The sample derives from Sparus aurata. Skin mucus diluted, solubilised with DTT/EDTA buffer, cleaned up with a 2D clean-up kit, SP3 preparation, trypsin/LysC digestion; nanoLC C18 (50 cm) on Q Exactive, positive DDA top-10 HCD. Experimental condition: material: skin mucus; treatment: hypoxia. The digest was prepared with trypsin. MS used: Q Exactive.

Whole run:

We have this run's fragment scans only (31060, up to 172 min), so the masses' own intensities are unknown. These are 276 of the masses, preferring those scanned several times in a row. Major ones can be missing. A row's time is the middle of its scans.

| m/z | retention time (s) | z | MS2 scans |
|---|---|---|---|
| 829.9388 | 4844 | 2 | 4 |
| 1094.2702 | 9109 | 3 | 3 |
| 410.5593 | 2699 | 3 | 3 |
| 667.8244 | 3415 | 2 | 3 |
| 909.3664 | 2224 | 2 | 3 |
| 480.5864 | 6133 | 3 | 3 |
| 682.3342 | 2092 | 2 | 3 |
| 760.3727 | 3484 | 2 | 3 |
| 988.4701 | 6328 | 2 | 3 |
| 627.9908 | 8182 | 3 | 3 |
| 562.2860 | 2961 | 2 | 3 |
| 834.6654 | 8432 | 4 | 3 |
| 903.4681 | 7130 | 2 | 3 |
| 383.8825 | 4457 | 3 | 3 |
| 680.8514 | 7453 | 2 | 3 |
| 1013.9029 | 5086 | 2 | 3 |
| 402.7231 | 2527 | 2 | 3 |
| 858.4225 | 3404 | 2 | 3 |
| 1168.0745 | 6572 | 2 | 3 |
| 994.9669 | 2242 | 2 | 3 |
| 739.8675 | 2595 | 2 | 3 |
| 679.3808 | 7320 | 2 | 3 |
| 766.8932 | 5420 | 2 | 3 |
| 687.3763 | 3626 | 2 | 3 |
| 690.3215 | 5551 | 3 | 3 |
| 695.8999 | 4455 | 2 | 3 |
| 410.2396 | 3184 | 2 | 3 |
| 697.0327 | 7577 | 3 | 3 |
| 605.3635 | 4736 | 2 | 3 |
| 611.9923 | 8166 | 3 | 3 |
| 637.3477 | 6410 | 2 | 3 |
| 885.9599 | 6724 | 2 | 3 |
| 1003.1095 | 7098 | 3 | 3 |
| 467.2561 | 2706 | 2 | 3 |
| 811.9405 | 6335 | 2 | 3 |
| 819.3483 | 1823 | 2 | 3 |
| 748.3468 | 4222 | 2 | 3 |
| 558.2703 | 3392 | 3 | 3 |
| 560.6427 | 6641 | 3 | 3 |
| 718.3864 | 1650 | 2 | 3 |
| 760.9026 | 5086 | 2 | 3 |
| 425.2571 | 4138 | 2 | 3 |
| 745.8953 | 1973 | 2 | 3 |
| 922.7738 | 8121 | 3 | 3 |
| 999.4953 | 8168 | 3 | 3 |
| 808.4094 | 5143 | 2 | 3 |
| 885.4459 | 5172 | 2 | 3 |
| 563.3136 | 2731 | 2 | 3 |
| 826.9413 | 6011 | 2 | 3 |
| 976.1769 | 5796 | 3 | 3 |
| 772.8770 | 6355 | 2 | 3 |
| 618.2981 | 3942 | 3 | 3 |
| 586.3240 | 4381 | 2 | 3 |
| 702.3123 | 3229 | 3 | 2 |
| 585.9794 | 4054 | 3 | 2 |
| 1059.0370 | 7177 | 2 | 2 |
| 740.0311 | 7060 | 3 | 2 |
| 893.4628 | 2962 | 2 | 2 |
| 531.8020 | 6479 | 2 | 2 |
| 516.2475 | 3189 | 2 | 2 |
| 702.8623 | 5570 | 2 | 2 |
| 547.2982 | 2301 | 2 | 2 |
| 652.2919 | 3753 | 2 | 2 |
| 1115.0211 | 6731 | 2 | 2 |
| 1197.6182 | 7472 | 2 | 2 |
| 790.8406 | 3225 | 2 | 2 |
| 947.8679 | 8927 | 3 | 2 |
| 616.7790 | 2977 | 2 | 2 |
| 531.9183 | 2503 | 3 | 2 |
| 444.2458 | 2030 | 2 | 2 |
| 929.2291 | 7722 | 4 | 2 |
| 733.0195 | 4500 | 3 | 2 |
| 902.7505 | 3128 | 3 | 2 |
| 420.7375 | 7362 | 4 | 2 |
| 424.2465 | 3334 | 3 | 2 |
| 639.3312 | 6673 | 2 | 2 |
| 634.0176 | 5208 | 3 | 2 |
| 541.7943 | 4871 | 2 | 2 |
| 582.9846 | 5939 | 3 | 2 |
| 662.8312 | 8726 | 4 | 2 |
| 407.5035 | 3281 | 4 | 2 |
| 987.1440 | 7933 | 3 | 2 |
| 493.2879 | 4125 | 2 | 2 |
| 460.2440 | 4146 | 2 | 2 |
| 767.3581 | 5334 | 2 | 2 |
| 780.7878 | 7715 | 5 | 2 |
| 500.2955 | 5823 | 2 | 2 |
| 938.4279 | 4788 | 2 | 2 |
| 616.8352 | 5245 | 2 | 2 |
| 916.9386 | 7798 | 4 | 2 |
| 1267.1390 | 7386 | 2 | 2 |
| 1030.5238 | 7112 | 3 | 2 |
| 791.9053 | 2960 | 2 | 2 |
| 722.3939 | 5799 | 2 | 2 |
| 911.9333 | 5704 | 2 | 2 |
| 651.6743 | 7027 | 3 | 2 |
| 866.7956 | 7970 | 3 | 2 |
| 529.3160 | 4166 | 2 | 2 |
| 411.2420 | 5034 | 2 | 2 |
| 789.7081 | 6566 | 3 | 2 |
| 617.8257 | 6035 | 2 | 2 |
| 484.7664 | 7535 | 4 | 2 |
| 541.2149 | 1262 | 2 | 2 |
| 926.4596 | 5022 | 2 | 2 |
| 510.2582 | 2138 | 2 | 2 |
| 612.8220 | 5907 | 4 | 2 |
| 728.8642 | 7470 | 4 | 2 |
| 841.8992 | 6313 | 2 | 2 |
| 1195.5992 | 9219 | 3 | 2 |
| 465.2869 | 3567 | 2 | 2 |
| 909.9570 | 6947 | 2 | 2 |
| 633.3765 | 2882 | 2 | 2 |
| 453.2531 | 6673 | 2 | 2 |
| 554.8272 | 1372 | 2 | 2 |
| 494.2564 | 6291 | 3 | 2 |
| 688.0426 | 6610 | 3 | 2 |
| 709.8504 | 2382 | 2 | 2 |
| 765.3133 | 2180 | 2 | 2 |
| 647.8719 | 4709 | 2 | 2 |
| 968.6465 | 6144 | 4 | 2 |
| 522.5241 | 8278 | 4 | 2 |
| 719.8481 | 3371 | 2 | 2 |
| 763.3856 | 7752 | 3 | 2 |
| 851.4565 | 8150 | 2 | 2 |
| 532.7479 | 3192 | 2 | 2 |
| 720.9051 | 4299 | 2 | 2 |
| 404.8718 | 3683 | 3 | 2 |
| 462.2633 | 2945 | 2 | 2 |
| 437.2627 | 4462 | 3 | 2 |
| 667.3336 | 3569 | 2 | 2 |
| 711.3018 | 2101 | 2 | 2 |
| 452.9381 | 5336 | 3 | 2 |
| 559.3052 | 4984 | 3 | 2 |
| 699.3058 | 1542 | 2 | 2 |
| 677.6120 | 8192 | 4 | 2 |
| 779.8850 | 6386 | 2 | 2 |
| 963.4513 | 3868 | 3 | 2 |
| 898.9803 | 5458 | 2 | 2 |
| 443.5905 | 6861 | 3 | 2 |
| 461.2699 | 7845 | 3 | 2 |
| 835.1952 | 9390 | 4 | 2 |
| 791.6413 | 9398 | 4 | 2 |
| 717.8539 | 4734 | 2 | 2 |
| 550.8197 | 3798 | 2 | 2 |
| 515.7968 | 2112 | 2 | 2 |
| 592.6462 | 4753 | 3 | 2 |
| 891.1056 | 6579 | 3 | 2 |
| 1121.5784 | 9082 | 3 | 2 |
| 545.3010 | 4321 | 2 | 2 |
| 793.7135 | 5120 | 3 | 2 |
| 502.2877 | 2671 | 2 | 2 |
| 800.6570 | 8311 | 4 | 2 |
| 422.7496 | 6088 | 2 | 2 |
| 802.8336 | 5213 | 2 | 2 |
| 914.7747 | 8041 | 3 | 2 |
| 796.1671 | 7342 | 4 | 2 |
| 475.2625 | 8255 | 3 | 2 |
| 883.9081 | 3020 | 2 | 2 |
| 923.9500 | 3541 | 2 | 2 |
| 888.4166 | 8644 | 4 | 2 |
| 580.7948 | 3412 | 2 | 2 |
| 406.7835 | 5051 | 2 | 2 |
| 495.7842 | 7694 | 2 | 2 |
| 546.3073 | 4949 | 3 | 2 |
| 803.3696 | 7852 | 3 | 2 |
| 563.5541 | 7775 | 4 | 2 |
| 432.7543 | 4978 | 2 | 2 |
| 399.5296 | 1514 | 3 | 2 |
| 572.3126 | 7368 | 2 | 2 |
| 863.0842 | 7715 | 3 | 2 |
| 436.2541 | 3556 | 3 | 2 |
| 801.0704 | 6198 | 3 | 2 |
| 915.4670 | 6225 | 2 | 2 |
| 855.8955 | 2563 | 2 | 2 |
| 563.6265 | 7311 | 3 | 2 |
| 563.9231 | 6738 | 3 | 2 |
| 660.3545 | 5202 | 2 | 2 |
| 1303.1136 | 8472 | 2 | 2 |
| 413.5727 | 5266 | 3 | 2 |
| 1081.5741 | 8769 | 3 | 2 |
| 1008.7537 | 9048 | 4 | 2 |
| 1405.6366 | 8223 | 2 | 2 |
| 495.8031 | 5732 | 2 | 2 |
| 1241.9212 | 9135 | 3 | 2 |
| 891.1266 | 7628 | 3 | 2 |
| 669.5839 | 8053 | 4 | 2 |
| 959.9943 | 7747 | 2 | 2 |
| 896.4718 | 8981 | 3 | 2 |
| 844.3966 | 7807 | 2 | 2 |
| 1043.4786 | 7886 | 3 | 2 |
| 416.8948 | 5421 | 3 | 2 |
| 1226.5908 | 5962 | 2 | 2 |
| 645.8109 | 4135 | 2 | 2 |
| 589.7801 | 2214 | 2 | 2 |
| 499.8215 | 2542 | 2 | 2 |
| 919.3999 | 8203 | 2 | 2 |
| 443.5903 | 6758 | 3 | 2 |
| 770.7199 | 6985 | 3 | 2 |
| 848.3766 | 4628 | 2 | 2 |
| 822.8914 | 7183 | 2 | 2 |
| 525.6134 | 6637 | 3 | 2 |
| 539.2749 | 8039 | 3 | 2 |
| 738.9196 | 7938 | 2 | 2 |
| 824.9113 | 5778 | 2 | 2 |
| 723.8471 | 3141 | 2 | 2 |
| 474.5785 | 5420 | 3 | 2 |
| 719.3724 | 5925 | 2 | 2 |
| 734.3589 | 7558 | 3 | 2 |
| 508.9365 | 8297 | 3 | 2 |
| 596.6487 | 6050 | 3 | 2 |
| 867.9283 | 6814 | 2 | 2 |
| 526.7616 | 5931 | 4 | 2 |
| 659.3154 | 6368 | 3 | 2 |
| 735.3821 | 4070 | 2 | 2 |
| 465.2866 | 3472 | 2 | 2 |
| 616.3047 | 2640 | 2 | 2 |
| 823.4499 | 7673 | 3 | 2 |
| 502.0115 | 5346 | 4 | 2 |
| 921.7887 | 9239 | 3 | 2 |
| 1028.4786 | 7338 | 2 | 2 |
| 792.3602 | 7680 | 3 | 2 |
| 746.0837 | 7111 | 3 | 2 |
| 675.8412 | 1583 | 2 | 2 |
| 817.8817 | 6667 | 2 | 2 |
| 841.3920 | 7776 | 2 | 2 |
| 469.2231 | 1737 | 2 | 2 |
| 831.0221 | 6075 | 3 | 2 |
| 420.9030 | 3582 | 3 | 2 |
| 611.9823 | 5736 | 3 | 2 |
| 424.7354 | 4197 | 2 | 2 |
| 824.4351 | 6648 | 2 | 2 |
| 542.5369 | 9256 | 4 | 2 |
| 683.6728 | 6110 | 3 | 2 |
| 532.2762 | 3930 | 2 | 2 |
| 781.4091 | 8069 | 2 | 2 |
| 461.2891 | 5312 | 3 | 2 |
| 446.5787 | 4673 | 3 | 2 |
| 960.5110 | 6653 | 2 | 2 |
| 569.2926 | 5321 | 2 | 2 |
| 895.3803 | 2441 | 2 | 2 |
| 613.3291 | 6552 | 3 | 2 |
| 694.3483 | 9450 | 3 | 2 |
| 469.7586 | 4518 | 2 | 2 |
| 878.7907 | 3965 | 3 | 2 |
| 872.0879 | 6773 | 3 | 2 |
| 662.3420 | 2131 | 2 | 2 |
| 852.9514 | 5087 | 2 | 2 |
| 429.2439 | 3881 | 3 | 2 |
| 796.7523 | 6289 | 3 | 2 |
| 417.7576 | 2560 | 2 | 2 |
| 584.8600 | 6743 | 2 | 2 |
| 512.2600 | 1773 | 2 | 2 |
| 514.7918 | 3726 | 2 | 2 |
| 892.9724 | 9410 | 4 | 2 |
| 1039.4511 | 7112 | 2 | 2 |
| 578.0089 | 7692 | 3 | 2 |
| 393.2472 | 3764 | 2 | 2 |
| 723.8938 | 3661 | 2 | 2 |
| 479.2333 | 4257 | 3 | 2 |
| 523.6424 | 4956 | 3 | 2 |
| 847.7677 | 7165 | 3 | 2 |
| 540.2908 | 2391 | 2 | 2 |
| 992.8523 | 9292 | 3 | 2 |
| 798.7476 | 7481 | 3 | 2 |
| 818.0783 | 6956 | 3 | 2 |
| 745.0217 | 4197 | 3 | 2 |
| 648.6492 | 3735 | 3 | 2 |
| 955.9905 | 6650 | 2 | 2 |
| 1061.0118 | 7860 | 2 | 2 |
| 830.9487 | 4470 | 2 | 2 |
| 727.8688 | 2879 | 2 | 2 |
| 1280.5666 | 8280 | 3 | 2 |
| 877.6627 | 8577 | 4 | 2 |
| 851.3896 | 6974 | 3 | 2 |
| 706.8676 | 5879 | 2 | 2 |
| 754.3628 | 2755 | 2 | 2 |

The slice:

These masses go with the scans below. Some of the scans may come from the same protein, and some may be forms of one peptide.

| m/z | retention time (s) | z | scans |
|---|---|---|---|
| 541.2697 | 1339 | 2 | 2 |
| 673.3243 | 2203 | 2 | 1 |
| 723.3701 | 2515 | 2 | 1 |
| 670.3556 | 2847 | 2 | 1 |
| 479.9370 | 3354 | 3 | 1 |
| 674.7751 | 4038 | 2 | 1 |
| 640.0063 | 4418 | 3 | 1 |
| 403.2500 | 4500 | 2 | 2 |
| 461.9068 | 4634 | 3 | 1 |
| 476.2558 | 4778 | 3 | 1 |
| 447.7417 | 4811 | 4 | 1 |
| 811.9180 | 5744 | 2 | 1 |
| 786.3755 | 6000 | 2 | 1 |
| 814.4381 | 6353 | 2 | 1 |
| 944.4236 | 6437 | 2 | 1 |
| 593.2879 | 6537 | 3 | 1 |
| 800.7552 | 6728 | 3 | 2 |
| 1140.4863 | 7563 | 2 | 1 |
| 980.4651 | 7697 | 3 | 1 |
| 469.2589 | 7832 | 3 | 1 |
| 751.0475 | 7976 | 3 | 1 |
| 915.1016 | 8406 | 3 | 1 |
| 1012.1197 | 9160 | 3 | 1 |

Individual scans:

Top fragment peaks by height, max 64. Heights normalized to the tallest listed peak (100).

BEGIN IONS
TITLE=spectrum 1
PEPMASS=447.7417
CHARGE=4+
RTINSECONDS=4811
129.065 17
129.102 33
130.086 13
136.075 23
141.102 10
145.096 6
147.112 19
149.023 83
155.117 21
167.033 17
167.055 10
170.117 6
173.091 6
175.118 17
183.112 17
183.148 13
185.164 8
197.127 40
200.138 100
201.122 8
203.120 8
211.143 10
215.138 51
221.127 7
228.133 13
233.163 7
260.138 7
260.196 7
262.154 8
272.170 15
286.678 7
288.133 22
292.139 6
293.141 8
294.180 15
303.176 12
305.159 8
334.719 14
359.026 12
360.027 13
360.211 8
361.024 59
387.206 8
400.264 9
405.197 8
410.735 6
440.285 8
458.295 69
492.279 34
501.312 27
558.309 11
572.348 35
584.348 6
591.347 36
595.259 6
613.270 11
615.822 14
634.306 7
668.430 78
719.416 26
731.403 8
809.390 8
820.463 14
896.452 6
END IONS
Proposed peptide: EIPGHTGYLTFATKPR
Confidence: highly likely, 90%
Also possible: none close
Source protein: tRNA (adenine(58)-N(1))-methyltransferase catalytic subunit TRMT61A (TRMT61A, A0A671XBG7)
Annotation: 136.075: Y immonium; 175.118: y(1); 215.138: a(2); 272.170: y(2); 286.678: y(5)++; 360.211: y(6)++; 387.206: y(14)++++; 400.264: y(3); 410.735: y(7)++; 501.312: y(4); 572.348: y(5); 719.416: y(6); 820.463: y(7)

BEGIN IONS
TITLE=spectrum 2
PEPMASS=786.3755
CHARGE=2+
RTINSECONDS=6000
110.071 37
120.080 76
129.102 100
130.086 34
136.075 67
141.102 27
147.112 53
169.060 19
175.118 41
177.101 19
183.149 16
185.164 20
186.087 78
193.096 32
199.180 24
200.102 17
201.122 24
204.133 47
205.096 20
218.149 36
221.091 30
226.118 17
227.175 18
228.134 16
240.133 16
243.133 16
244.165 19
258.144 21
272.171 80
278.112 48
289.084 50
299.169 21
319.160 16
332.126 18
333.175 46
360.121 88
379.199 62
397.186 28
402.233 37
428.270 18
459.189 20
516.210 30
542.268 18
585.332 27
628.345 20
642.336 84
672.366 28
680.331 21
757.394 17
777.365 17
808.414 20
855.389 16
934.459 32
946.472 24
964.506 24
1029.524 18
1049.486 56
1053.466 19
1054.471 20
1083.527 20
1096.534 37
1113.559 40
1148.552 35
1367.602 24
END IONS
Proposed peptide: [Acetyl]-MDAVGALDEAERPR
Confidence: almost certain, 99%
Also possible: none close
Source protein: Uridine-cytidine kinase (UCK1, A0A671W779)
Annotation: 175.118: y(1); 228.134: internal-AVG; 272.171: y(2); 289.084: b(2); 299.169: internal-AVGA; 332.126: a(3); 360.121: b(3); 428.270: y(3); 459.189: b(4); 516.210: b(5); 628.345: y(5); 642.336: y(12)++; 757.394: y(6); 777.365: precursor-H2O++; 855.389: y(7)-NH3; 1096.534: y(10)-NH3; 1113.559: y(10)

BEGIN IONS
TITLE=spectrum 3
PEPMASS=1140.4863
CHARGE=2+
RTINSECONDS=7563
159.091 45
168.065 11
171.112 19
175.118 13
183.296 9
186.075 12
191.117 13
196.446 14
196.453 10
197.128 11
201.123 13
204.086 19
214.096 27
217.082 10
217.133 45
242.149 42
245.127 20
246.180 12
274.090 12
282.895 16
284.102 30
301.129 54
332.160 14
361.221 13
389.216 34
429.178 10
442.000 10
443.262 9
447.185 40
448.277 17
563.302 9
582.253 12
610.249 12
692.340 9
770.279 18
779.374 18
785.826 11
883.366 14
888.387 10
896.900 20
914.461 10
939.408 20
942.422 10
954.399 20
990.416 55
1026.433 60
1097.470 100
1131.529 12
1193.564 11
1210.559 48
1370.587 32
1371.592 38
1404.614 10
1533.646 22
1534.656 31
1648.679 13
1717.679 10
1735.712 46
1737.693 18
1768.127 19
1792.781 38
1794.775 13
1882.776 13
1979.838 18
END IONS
Proposed peptide: WNPFSDYC[Carbamidomethyl]IASC[Carbamidomethyl]SEDTTVK
Confidence: almost certain, 99%
Also possible: none close
Source protein: Coronin (CORO2A, A0A671WN44)
Annotation: 159.091: W immonium; 201.123: internal-TV; 217.082: internal-SE; 217.133: internal-PF-CO; 245.127: internal-PF; 246.180: y(2); 284.102: b(2)-NH3; 301.129: b(2); 332.160: internal-PFS; 447.185: internal-PFSD; 448.277: y(4); 563.302: y(5); 610.249: internal-PFSDY; 692.340: y(6); 770.279: internal-PFSDYC[Carbamidomethyl]; 779.374: y(7); 939.408: y(8); 990.416: y(17)++; 1026.433: y(9); 1097.470: y(10); 1210.559: y(11); 1370.587: y(12); 1371.592: y(12) isotope; 1533.646: y(13); 1534.656: y(13) isotope; 1648.679: y(14); 1735.712: y(15); 1882.776: y(16); 1979.838: y(17)

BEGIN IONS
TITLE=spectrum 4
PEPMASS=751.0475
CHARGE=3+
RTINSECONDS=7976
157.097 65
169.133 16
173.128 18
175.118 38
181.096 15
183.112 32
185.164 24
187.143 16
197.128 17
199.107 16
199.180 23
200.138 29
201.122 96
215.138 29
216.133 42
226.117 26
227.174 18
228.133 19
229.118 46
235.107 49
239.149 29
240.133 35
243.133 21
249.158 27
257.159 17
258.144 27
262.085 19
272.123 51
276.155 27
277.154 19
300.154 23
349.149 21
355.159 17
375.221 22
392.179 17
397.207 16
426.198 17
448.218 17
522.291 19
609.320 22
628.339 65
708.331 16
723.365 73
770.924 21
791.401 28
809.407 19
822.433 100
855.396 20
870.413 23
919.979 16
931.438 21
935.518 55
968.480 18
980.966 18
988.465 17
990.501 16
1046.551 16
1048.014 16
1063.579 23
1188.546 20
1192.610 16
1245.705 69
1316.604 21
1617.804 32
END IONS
Proposed peptide: GVDFSKPQEAEQLVNSFVEK
Confidence: almost certain, 99%
Also possible: none close
Source protein: Angiotensinogen (AGT, A0A671TR53)
Annotation: 157.097: b(2); 258.144: y(2)-H2O; 272.123: b(3); 276.155: y(2); 349.149: internal-NSF; 355.159: internal-PQE; 375.221: y(3); 426.198: internal-PQEA; 448.218: internal-VNSF; 522.291: y(4); 609.320: y(5); 723.365: y(6); 809.407: y(14)++; 822.433: y(7); 935.518: y(8); 988.465: b(9); 990.501: y(17)++; 1046.551: y(9)-NH3; 1048.014: y(18)++; 1063.579: y(9); 1188.546: b(11); 1192.610: y(10); 1316.604: b(12); 1617.804: y(14)

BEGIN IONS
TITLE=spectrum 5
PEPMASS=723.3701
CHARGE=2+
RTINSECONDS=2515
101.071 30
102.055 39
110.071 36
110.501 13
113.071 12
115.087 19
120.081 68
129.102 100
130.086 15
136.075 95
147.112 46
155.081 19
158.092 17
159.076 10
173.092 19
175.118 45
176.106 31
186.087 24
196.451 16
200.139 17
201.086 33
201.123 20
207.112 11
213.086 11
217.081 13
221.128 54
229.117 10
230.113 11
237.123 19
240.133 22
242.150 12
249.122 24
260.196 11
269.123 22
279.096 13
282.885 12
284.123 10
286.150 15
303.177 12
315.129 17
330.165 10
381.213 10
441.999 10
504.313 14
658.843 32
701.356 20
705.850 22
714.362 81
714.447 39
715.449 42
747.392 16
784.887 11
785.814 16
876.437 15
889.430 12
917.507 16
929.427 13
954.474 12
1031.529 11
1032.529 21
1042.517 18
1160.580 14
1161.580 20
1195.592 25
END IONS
Proposed peptide: ERGNLETELTQR
Confidence: almost certain, 99%
Also possible: none close
Source protein: Sodium/potassium-transporting ATPase subunit beta (ATP1B1, A0A671UZW6)
Annotation: 101.071: Q immonium; 102.055: a(1); 158.092: y(1)-NH3; 175.118: y(1); 269.123: b(2)-NH3; 286.150: b(2); 303.177: y(2); 658.843: y(11)++; 714.362: precursor-H2O++; 747.392: y(6); 876.437: y(7); 929.427: b(8); 1042.517: b(9); 1160.580: y(10)

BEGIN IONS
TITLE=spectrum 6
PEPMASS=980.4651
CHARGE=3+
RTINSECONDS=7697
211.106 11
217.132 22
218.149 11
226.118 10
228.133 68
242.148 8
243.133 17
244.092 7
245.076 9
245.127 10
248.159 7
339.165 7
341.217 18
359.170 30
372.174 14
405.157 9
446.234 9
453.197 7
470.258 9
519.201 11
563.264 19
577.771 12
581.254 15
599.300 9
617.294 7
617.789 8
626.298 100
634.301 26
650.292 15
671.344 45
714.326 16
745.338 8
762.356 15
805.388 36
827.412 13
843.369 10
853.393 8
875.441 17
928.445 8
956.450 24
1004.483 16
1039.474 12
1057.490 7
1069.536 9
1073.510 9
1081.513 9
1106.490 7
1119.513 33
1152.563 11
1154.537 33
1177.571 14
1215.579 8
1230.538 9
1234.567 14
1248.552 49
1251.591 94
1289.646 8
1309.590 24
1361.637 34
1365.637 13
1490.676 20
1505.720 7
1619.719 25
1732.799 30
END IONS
Proposed peptide: IALDEGDIELTC[Carbamidomethyl]PFNPPEEQPQNGQK
Confidence: almost certain, 99%
Also possible: none close
Source protein: Uncharacterized LOC115578787 (LOC115578787, A0A671VS94)
Annotation: 217.132: internal-PF-CO; 226.118: internal-QP; 243.133: internal-IE; 245.076: internal-DE; 245.127: internal-PF; 359.170: internal-PFN; 405.157: internal-C[Carbamidomethyl]PF; 446.234: y(4); 453.197: internal-PPEE; 519.201: internal-C[Carbamidomethyl]PFN; 577.771: y(10)++; 581.254: internal-PPEEQ; 599.300: b(6); 617.294: y(11)-H2O++; 617.789: y(11)-NH3++; 626.298: y(11)++; 671.344: y(6); 714.326: b(7); 827.412: b(8); 928.445: y(8); 956.450: b(9); 1039.474: y(9)-H2O; 1057.490: y(9); 1069.536: b(10); 1152.563: b(11)-H2O; 1154.537: y(10); 1234.567: y(11)-NH3; 1251.591: y(11); 1365.637: y(12)

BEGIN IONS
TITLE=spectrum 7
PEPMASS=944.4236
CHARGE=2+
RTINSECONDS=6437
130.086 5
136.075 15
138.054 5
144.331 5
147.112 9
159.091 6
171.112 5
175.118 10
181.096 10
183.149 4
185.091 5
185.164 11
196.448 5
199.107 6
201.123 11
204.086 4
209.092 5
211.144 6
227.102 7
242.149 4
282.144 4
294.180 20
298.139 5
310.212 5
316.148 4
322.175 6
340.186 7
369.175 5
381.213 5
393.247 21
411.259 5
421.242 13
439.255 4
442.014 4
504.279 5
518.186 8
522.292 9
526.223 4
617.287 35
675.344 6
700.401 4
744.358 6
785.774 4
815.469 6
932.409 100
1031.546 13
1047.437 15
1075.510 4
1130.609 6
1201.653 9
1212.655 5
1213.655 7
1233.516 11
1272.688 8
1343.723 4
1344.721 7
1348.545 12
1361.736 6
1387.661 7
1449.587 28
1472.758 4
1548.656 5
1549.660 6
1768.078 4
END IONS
Proposed peptide: EPLVTDWDPSMPESER
Confidence: almost certain, 99%
Also possible: none close
Source protein: HLA class II histocompatibility antigen, DRB1-4 beta chain-like (LOC115577687, A0A671TU64)
Annotation: 159.091: W immonium; 175.118: y(1); 183.149: internal-PL-CO; 185.091: internal-PS; 199.107: a(2); 201.123: internal-VT; 209.092: b(2)-H2O; 211.144: internal-PL; 227.102: b(2); 298.139: internal-VTD-H2O; 310.212: internal-PLV; 316.148: internal-VTD; 322.175: b(3)-H2O; 340.186: b(3); 411.259: a(4); 421.242: b(4)-H2O; 439.255: b(4); 518.186: internal-TDWD; 522.292: b(5)-H2O; 617.287: y(5); 932.409: y(8); 1047.437: y(9); 1233.516: y(10); 1348.545: y(11); 1449.587: y(12); 1548.656: y(13); 1549.660: y(13) isotope

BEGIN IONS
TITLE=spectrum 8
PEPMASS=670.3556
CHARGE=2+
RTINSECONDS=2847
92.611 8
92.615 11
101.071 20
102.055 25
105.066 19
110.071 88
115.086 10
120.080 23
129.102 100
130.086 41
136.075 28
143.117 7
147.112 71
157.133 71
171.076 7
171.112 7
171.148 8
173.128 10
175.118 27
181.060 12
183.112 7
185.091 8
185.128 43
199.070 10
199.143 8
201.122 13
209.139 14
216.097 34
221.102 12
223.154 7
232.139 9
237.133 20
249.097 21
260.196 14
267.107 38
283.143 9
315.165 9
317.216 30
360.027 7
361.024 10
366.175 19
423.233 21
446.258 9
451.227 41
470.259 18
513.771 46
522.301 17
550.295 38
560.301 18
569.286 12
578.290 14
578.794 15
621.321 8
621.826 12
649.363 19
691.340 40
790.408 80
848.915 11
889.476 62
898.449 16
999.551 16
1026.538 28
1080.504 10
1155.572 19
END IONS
Proposed peptide: AIEHVVMNEGLK
Confidence: almost certain, 99%
Also possible: none close
Source protein: GDP-L-fucose synthase (GFUS, A0A671UWY8)
Annotation: 102.055: E immonium; 110.071: H immonium; 129.102: y(1)-H2O; 130.086: y(1)-NH3; 143.117: internal-GL-CO; 147.112: y(1); 157.133: a(2); 171.112: internal-GL; 171.148: internal-VV-CO; 185.128: b(2); 199.143: internal-VV; 209.139: internal-HV-CO; 237.133: internal-HV; 249.097: internal-EH-H2O; 260.196: y(2); 267.107: internal-EH; 317.216: y(3); 366.175: internal-EHV; 423.233: a(4); 446.258: y(4); 451.227: b(4); 513.771: y(9)++; 522.301: a(5); 550.295: b(5); 560.301: y(5); 569.286: y(10)-H2O++; 578.290: y(10)++; 578.794: y(10)++ isotope; 649.363: b(6); 691.340: y(6); 790.408: y(7); 889.476: y(8); 1026.538: y(9); 1080.504: b(10); 1155.572: y(10)

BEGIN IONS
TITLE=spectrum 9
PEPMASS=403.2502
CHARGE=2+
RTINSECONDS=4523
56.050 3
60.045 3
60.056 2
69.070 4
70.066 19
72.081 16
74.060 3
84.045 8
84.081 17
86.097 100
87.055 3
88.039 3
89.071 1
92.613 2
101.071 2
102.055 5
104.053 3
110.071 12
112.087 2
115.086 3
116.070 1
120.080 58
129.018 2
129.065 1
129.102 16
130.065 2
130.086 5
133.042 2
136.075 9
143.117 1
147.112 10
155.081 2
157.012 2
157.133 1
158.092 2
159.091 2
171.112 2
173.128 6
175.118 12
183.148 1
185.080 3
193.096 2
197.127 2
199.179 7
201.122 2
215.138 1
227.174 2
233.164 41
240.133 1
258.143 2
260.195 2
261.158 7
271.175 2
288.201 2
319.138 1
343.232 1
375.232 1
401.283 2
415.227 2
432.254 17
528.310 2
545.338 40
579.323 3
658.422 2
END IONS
Proposed peptide: FIIGSIR
Confidence: highly likely, 95%
Also possible: none close
Source protein: Uncharacterized LOC115578787 (LOC115578787, A0A671VS94)
Annotation: 60.045: S immonium; 86.097: L/I immonium; 112.087: R-NH3 immonium; 120.080: F immonium; 143.117: internal-IG-CO; 158.092: y(1)-NH3; 171.112: internal-IG; 173.128: internal-SI-CO; 175.118: y(1); 199.179: internal-II-CO; 201.122: internal-SI; 227.174: internal-II; 233.164: a(2); 240.133: internal-IGS-H2O; 258.143: internal-IGS; 261.158: b(2); 271.175: y(2)-NH3; 288.201: y(2); 375.232: y(3); 415.227: y(4)-NH3; 432.254: y(4); 528.310: y(5)-NH3; 545.338: y(5); 658.422: y(6)

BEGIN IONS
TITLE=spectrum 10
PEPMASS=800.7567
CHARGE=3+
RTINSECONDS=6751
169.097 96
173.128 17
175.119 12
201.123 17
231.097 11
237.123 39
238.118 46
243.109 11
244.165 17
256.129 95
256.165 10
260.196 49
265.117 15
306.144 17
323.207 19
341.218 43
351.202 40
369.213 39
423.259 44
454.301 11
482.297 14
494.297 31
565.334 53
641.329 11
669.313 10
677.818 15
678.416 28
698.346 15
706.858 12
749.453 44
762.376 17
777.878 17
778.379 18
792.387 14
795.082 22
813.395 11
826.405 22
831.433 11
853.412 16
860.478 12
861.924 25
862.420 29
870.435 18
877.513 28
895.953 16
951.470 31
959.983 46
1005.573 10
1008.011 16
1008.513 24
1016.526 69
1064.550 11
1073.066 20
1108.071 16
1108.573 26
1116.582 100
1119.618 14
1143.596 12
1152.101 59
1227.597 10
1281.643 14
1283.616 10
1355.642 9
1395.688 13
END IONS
Proposed peptide: not identified

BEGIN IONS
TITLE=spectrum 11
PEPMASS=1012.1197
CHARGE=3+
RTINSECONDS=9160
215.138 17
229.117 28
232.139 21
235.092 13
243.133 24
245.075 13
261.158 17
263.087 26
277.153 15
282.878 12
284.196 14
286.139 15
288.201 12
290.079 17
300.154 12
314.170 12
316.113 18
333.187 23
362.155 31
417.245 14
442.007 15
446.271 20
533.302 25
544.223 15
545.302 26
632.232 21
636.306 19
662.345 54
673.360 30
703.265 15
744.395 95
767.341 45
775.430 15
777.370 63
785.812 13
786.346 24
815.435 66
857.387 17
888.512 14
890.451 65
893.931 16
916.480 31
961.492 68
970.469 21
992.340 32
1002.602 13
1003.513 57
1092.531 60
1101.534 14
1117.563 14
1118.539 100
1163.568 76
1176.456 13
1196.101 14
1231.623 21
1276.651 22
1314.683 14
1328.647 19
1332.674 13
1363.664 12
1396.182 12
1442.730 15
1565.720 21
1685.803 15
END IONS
Proposed peptide: MMVYLEPSSDNMAC[Carbamidomethyl]EIAMALDESLTGR
Confidence: almost certain, 99%
Also possible: none close
Source protein: N-alpha-acetyltransferase 15, NatA auxiliary subunit a (NAA15, A0A671VA13)
Annotation: 232.139: y(2); 235.092: a(2); 245.075: b(2)-H2O; 263.087: b(2); 300.154: internal-ALD; 314.170: internal-EIA; 333.187: y(3); 362.155: b(3); 446.271: y(4); 533.302: y(5); 632.232: internal-PSSDNM; 662.345: y(6); 767.341: b(6); 777.370: y(7); 890.451: y(8); 961.492: y(9); 1092.531: y(10); 1163.568: y(11); 1276.651: y(12); 1565.720: y(14)

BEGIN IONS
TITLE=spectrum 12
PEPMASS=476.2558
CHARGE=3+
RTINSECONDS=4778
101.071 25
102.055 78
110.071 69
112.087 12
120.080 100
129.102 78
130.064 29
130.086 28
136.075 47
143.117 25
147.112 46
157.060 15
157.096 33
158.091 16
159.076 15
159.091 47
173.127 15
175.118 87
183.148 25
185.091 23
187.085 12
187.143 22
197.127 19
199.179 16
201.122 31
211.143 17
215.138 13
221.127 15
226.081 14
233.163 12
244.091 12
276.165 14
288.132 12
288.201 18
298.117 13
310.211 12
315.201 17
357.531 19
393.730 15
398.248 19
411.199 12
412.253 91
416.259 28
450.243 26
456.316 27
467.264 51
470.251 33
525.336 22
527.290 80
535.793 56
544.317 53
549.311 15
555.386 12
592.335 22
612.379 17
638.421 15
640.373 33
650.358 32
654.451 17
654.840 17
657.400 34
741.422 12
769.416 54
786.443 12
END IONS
Proposed peptide: ENLHFLRDNLR
Confidence: almost certain, 99%
Also possible: none close
Source protein: GDP-L-fucose synthase (GFUS, A0A671UWY8)
Annotation: 102.055: a(1); 110.071: H immonium; 112.087: R-NH3 immonium; 120.080: F immonium; 158.091: y(1)-NH3; 175.118: y(1); 226.081: b(2)-H2O; 244.091: b(2); 288.201: y(2); 357.531: y(8)+++; 393.730: y(6)++; 467.264: y(7)++; 470.251: precursor-H2O+++; 535.793: y(8)++; 592.335: y(9)++

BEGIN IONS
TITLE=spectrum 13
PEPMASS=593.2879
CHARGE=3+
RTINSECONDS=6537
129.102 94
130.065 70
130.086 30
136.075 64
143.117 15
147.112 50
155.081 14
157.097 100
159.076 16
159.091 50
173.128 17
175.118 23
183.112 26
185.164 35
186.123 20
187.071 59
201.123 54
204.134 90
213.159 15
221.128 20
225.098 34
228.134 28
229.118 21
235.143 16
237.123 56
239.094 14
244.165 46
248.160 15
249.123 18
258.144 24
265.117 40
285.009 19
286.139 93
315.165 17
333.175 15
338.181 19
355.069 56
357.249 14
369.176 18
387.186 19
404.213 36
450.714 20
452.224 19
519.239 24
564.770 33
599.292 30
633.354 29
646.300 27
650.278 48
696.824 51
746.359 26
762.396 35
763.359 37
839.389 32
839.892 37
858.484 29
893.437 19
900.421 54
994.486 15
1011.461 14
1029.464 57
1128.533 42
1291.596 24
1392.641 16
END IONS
Proposed peptide: VGEVTYVEHLMDAEGK isolated at M+1
Confidence: highly likely, 90%
Also possible: none close
Source protein: Heterogeneous nuclear ribonucleoprotein M (HNRNPM, A0A671YYM3)
Annotation: 129.102: a(2); 130.086: y(1)-NH3; 136.075: Y immonium; 147.112: y(1); 157.097: b(2); 159.076: internal-GE-CO; 173.128: internal-VT-CO; 183.112: internal-VT-H2O; 186.123: y(2)-H2O; 187.071: internal-GE; 201.123: internal-VT; 204.134: y(2); 229.118: internal-EV; 237.123: internal-TY-CO; 258.144: a(3); 265.117: internal-TY; 286.139: b(3); 315.165: y(3)-H2O; 333.175: y(3); 387.186: y(4)-NH3; 404.213: y(4); 450.714: y(8)++; 519.239: y(5); 564.770: y(10)++; 646.300: y(11)++; 650.278: y(6); 696.824: y(12)++; 746.359: y(13)++; 763.359: y(7); 839.389: y(15)++; 839.892: y(15)++ isotope; 900.421: y(8); 1011.461: y(9)-H2O; 1029.464: y(9); 1128.533: y(10); 1291.596: y(11); 1392.641: y(12)

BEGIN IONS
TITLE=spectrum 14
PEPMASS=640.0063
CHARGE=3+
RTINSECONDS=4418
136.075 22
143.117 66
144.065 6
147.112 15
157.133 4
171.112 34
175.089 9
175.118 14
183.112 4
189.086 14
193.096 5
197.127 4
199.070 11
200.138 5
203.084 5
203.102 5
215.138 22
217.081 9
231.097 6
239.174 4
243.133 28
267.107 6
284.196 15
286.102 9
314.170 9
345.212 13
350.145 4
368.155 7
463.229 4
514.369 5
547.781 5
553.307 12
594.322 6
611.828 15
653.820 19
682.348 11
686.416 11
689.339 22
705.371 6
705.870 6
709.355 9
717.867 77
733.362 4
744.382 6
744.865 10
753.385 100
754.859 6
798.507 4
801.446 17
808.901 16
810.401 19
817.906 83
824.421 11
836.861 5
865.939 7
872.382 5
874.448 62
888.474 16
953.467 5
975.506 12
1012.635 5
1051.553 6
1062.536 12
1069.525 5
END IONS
Proposed peptide: GILEAPDRLEAAESYRK
Confidence: almost certain, 99%
Also possible: none close
Source protein: Uridine 5'-monophosphate synthase (UMPS, A0A671V2M7)
Annotation: 136.075: Y immonium; 143.117: a(2); 147.112: y(1); 171.112: b(2); 189.086: internal-ES-CO; 199.070: internal-ES-H2O; 215.138: internal-LE-CO; 217.081: internal-ES; 243.133: internal-LE; 284.196: b(3); 314.170: internal-LEA; 553.307: y(4); 611.828: y(10)++; 682.348: y(5); 709.355: y(12)-NH3++; 717.867: y(12)++; 744.382: y(13)-H2O++; 753.385: y(6); 808.901: y(14)-H2O++; 817.906: y(14)++; 824.421: y(7); 865.939: y(15)-NH3++; 874.448: y(15)++; 953.467: y(8)

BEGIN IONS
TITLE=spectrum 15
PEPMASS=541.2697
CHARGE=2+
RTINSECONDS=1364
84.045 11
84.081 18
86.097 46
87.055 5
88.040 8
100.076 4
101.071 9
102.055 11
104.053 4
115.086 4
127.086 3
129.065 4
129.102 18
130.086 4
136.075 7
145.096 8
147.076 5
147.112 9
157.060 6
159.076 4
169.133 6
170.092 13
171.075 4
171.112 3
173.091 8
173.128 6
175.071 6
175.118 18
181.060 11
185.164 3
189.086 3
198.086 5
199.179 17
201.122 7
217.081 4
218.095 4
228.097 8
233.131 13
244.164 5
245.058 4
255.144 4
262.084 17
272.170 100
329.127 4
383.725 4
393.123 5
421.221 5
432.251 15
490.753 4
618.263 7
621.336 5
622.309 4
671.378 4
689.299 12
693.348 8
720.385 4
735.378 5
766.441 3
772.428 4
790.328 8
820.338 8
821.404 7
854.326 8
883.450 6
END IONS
Proposed peptide: SSATNSIVM[Oxidation]R
Confidence: almost certain, 99%
Also possible: none close
Source protein: Uncharacterized LOC115578787 (LOC115578787, A0A671VS94)
Annotation: 86.097: L/I immonium; 87.055: N immonium; 104.053: M immonium; 147.076: a(2); 157.060: b(2)-H2O; 175.071: b(2); 175.118: y(1); 228.097: b(3)-H2O; 421.221: y(3); 621.336: y(5); 671.378: y(6)-CH4SO; 735.378: y(6); 772.428: y(7)-CH4SO
Probably mixed in: NM[Oxidation]MAAC[Carbamidomethyl]DPR/2 at m/z 541.21, with 262.084: b(2); 272.170: y(2); 393.123: b(3); 618.263: y(5); 689.299: y(6); 820.338: y(7)

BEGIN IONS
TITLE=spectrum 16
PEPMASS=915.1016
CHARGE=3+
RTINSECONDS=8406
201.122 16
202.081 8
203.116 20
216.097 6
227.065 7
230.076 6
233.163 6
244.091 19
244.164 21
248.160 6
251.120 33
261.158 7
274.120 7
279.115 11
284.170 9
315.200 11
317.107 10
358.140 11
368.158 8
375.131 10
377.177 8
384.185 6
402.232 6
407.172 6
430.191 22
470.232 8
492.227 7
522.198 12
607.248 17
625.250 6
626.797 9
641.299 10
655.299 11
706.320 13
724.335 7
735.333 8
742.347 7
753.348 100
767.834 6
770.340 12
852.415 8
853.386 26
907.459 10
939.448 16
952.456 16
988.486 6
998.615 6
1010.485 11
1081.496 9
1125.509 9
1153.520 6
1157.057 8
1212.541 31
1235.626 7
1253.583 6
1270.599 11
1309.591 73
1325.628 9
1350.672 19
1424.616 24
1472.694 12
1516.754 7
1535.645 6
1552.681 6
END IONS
Proposed peptide: LSNDPGWSNVTVFLSDASVPGEGEHK isolated at M+1
Confidence: highly likely, 85%
Also possible: none close
Source protein: 5'-3' exoribonuclease (XRN2, A0A671WZZ8)
Annotation: 201.122: b(2); 244.091: internal-GEG; 284.170: y(2); 317.107: internal-SND; 377.177: y(7)++; 430.191: b(4); 470.232: y(4); 641.299: internal-PGWSNV; 735.333: y(7)-H2O; 742.347: a(7); 753.348: y(7); 770.340: b(7); 852.415: y(8); 939.448: y(9); 1010.485: y(10); 1125.509: y(11); 1153.520: b(11)-H2O; 1157.057: y(22)++; 1212.541: y(12); 1253.583: b(12)-NH3; 1270.599: b(12); 1325.628: y(13); 1472.694: y(14)

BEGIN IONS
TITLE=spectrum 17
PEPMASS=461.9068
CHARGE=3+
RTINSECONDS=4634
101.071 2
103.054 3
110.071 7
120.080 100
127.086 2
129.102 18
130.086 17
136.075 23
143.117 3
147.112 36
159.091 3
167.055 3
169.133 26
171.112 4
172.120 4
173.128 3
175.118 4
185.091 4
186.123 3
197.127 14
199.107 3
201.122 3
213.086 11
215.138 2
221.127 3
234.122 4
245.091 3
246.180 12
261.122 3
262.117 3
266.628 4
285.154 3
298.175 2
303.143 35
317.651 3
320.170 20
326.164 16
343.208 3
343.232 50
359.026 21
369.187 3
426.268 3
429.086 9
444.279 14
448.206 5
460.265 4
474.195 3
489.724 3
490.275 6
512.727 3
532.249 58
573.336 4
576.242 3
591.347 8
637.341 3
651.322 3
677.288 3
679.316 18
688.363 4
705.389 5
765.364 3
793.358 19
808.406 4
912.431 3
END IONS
Proposed peptide: YRPDFNFTPVK
Confidence: almost certain, 99%
Also possible: none close
Source protein: GDP-L-fucose synthase (GFUS, A0A671UWY8)
Annotation: 120.080: F immonium; 129.102: y(1)-H2O; 130.086: y(1)-NH3; 136.075: Y immonium; 147.112: y(1); 169.133: internal-PV-CO; 171.112: internal-TP-CO; 172.120: y(3)++; 185.091: internal-PD-CO; 197.127: internal-PV; 199.107: internal-TP; 213.086: internal-PD; 234.122: internal-FN-CO; 246.180: y(2); 262.117: internal-FN; 266.628: b(4)++; 298.175: internal-TPV; 303.143: b(2)-NH3; 320.170: b(2); 343.232: y(3); 369.187: internal-RPD; 426.268: y(4)-H2O; 444.279: y(4); 474.195: internal-PDFN; 512.727: b(8)-NH3++; 532.249: b(4); 573.336: y(5)-H2O; 591.347: y(5); 651.322: a(5); 679.316: b(5); 688.363: y(6)-NH3; 705.389: y(6); 765.364: a(6); 793.358: b(6)

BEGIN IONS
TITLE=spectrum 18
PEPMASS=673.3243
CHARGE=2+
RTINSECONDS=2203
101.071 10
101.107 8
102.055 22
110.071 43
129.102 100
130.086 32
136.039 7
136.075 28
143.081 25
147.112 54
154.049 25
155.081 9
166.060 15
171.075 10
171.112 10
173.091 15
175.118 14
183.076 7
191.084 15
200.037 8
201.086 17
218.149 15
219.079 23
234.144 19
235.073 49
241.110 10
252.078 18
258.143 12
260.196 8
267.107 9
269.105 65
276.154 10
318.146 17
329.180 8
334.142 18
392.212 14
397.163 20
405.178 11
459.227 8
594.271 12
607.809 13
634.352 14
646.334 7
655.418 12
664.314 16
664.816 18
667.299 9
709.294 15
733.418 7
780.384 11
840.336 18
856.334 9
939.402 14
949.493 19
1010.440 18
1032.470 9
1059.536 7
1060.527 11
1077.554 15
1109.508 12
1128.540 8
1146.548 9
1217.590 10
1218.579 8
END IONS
Proposed peptide: EALDHLNNYEK
Confidence: almost certain, 99%
Also possible: none close
Source protein: N-alpha-acetyltransferase 15, NatA auxiliary subunit a (NAA15, A0A671VA13)
Annotation: 101.107: K immonium; 102.055: a(1); 110.071: H immonium; 129.102: y(1)-H2O; 130.086: y(1)-NH3; 136.075: Y immonium; 147.112: y(1); 173.091: a(2); 183.076: b(2)-H2O; 201.086: b(2); 258.143: y(2)-H2O; 276.154: y(2); 459.227: y(7)++; 664.314: precursor-H2O++; 664.816: precursor-H2O++ isotope; 667.299: y(5); 780.384: y(6); 1032.470: y(8)
Probably mixed in: SM[Oxidation]VAVMDSDSTGK/2 at m/z 672.29, with 235.073: b(2); 334.142: b(3); 392.212: y(4); 405.178: b(4); 594.271: y(6); 709.294: y(7); 840.336: y(8); 939.402: y(9); 1010.440: y(10); 1109.508: y(11)

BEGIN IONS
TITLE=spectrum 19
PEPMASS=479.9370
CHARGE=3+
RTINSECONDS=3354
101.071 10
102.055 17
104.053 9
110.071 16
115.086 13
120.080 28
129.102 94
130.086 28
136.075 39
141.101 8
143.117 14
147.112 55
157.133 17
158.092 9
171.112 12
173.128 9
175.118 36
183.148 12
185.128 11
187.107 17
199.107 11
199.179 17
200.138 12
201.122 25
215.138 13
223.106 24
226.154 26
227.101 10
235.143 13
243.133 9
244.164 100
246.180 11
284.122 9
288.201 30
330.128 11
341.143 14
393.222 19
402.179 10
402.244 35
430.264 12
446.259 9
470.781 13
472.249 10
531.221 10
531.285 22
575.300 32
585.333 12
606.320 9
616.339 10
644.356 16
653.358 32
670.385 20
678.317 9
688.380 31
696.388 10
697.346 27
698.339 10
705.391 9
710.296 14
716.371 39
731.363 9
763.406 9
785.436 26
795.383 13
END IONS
Proposed peptide: LAKPENPLEEAVK
Confidence: almost certain, 99%
Also possible: none close
Source protein: N-alpha-acetyltransferase 15, NatA auxiliary subunit a (NAA15, A0A671VA13)
Annotation: 102.055: E immonium; 129.102: y(1)-H2O; 130.086: y(1)-NH3; 147.112: y(1); 157.133: a(2); 185.128: b(2); 246.180: y(2); 330.128: internal-EEA; 341.143: internal-PEN; 393.222: y(7)++; 446.259: y(4); 575.300: y(5); 653.358: b(6); 688.380: y(6); 785.436: y(7)

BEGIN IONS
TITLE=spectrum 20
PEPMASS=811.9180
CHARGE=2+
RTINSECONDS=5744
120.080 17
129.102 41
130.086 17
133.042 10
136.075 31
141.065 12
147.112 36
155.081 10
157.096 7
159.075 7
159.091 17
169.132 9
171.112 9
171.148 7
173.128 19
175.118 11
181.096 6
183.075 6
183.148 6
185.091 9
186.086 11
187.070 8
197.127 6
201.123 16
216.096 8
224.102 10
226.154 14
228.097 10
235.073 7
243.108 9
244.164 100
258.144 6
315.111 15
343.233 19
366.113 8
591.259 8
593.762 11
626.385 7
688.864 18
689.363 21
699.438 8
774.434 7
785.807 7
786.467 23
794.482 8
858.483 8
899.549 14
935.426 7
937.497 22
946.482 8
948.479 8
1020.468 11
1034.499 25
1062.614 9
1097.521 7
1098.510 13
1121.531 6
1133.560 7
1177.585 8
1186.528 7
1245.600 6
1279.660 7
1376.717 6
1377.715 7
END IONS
Proposed peptide: no reliable match

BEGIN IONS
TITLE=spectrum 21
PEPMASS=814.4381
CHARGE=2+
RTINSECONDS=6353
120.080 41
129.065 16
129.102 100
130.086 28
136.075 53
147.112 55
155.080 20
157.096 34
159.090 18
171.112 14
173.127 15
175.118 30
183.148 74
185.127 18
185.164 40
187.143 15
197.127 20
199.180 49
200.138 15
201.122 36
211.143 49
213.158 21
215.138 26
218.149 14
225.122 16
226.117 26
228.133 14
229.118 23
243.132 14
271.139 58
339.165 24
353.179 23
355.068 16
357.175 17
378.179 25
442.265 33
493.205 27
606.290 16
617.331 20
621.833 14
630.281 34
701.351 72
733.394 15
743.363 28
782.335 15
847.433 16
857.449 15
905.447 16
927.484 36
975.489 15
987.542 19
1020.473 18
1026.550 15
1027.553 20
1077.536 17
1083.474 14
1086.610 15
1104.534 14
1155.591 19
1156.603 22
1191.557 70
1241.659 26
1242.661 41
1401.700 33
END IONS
Proposed peptide: LIPLSEQQLIDC[Carbamidomethyl]AK
Confidence: almost certain, 99%
Also possible: none close
Source protein: Cathepsin H (CTSH, A0A671WI07)
Annotation: 129.102: y(1)-H2O; 130.086: y(1)-NH3; 147.112: y(1); 199.180: a(2); 200.138: y(2)-H2O; 201.122: y(2)-NH3; 218.149: y(2); 378.179: y(3); 493.205: y(4); 606.290: y(5); 701.351: y(12)++; 847.433: y(7); 975.489: y(8); 1104.534: y(9); 1191.557: y(10); 1401.700: y(12)

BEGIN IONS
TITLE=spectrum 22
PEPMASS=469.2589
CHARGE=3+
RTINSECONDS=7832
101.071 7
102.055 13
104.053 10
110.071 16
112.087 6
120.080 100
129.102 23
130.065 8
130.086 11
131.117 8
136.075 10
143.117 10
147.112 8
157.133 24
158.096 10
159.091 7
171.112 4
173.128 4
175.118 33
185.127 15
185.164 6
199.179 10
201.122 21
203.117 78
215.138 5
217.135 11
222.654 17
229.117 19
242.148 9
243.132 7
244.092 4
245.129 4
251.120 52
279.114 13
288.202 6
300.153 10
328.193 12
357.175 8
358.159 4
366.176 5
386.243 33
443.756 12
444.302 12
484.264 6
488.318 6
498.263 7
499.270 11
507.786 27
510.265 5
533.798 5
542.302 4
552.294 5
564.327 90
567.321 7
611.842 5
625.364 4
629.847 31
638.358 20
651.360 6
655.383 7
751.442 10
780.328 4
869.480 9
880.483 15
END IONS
Proposed peptide: FMLQDVLDLRR
Confidence: almost certain, 99%
Also possible: none close
Source protein: Eukaryotic translation initiation factor 4 gamma 1 (EIF4G1, A0A671XZG8)
Annotation: 101.071: Q immonium; 104.053: M immonium; 112.087: R-NH3 immonium; 120.080: F immonium; 175.118: y(1); 201.122: internal-LD-CO; 217.135: internal-ML-CO; 222.654: y(3)++; 229.117: internal-LD; 242.148: internal-LQ; 244.092: internal-QD; 245.129: internal-ML; 251.120: a(2); 279.114: b(2); 328.193: y(5)-NH3++; 357.175: internal-LQD; 386.243: y(6)++; 443.756: y(7)++; 444.302: y(3); 499.270: y(8)-NH3++; 507.786: y(8)++; 542.302: y(4)-NH3; 564.327: y(9)++; 629.847: y(10)++; 655.383: y(5)-NH3; 869.480: y(7)-NH3

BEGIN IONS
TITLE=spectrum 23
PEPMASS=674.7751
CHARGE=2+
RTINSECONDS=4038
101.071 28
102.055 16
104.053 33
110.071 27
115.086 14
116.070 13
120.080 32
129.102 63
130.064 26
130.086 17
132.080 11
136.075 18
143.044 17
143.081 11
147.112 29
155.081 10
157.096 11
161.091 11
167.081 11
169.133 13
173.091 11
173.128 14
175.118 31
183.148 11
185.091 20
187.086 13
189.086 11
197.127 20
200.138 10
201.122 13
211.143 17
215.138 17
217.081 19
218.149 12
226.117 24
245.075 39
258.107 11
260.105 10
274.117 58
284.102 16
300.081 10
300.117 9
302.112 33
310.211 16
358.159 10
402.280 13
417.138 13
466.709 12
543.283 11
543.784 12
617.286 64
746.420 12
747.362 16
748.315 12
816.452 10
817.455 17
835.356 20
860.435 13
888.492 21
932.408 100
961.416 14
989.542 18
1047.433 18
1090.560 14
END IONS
Against scan 7, the neutral mass is about 539.30 Da lighter. Recurring here: scan 7's y(1), y(5), y(8) and y(9).
Proposed peptide: DWDPSMPESER
Confidence: almost certain, 99%
Also possible: none close
Source protein: HLA class II histocompatibility antigen, DRB1-4 beta chain-like (LOC115577687, A0A671TU64)
Annotation: 102.055: E immonium; 104.053: M immonium; 175.118: y(1); 274.117: a(2); 284.102: b(2)-H2O; 300.117: internal-DPS; 302.112: b(2); 417.138: b(3); 466.709: y(8)++; 617.286: y(5); 835.356: y(7); 932.408: y(8); 1047.433: y(9)

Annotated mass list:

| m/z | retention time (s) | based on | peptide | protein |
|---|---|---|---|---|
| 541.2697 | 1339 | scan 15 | SSATNSIVM[Oxidation]R | Uncharacterized LOC115578787 (A0A671VS94) |
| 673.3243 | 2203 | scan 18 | EALDHLNNYEK | NAA15 |
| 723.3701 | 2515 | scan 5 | ERGNLETELTQR | ATP1B1 |
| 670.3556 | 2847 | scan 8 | AIEHVVMNEGLK | GFUS |
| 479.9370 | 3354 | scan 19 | LAKPENPLEEAVK | NAA15 |
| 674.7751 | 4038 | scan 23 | DWDPSMPESER | HLA class II histocompatibility antigen, DRB1-4 beta chain-like (A0A671TU64) |
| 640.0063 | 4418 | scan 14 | GILEAPDRLEAAESYRK | UMPS |
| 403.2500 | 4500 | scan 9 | FIIGSIR | Uncharacterized LOC115578787 (A0A671VS94) |
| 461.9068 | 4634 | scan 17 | YRPDFNFTPVK | GFUS |
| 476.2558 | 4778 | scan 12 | ENLHFLRDNLR | GFUS |
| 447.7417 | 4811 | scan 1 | EIPGHTGYLTFATKPR | TRMT61A |
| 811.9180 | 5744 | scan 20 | unlabelled | - |
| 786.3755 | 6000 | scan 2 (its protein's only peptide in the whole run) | [Acetyl]-MDAVGALDEAERPR | UCK1 (rests on one peptide) |
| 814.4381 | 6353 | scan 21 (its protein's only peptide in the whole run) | LIPLSEQQLIDC[Carbamidomethyl]AK | CTSH (rests on one peptide) |
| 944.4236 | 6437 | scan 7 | EPLVTDWDPSMPESER | HLA class II histocompatibility antigen, DRB1-4 beta chain-like (A0A671TU64) |
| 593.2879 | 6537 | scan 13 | VGEVTYVEHLMDAEGK isolated at M+1 | HNRNPM |
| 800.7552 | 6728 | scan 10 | unlabelled | - |
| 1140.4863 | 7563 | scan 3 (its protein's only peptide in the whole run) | WNPFSDYC[Carbamidomethyl]IASC[Carbamidomethyl]SEDTTVK | CORO2A (rests on one peptide) |
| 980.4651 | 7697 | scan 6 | IALDEGDIELTC[Carbamidomethyl]PFNPPEEQPQNGQK | Uncharacterized LOC115578787 (A0A671VS94) |
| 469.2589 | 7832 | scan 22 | FMLQDVLDLRR | EIF4G1 |
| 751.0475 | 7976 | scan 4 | GVDFSKPQEAEQLVNSFVEK | AGT |
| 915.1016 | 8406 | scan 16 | LSNDPGWSNVTVFLSDASVPGEGEHK isolated at M+1 | XRN2 |
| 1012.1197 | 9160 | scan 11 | MMVYLEPSSDNMAC[Carbamidomethyl]EIAMALDESLTGR | NAA15 |

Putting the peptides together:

- Scans 6, 9 and 15: 3 peptides of Uncharacterized LOC115578787 (LOC115578787, A0A671VS94). These scans cover residues 1521-1530, 1822-1847 and 1873-1879 of its 2486 residues.
- Scans 7 and 23: 2 peptides of HLA class II histocompatibility antigen, DRB1-4 beta chain-like (LOC115577687, A0A671TU64). These scans cover residues 197-212 of its 378 residues.
- Scans 8, 12 and 17: 3 peptides of GDP-L-fucose synthase (GFUS, A0A671UWY8). These scans cover residues 24-35, 85-95 and 295-305 of its 324 residues.
- Scans 11, 18 and 19: 3 peptides of N-alpha-acetyltransferase 15, NatA auxiliary subunit a (NAA15, A0A671VA13). These scans cover residues 208-218, 647-659 and 770-796 of its 868 residues.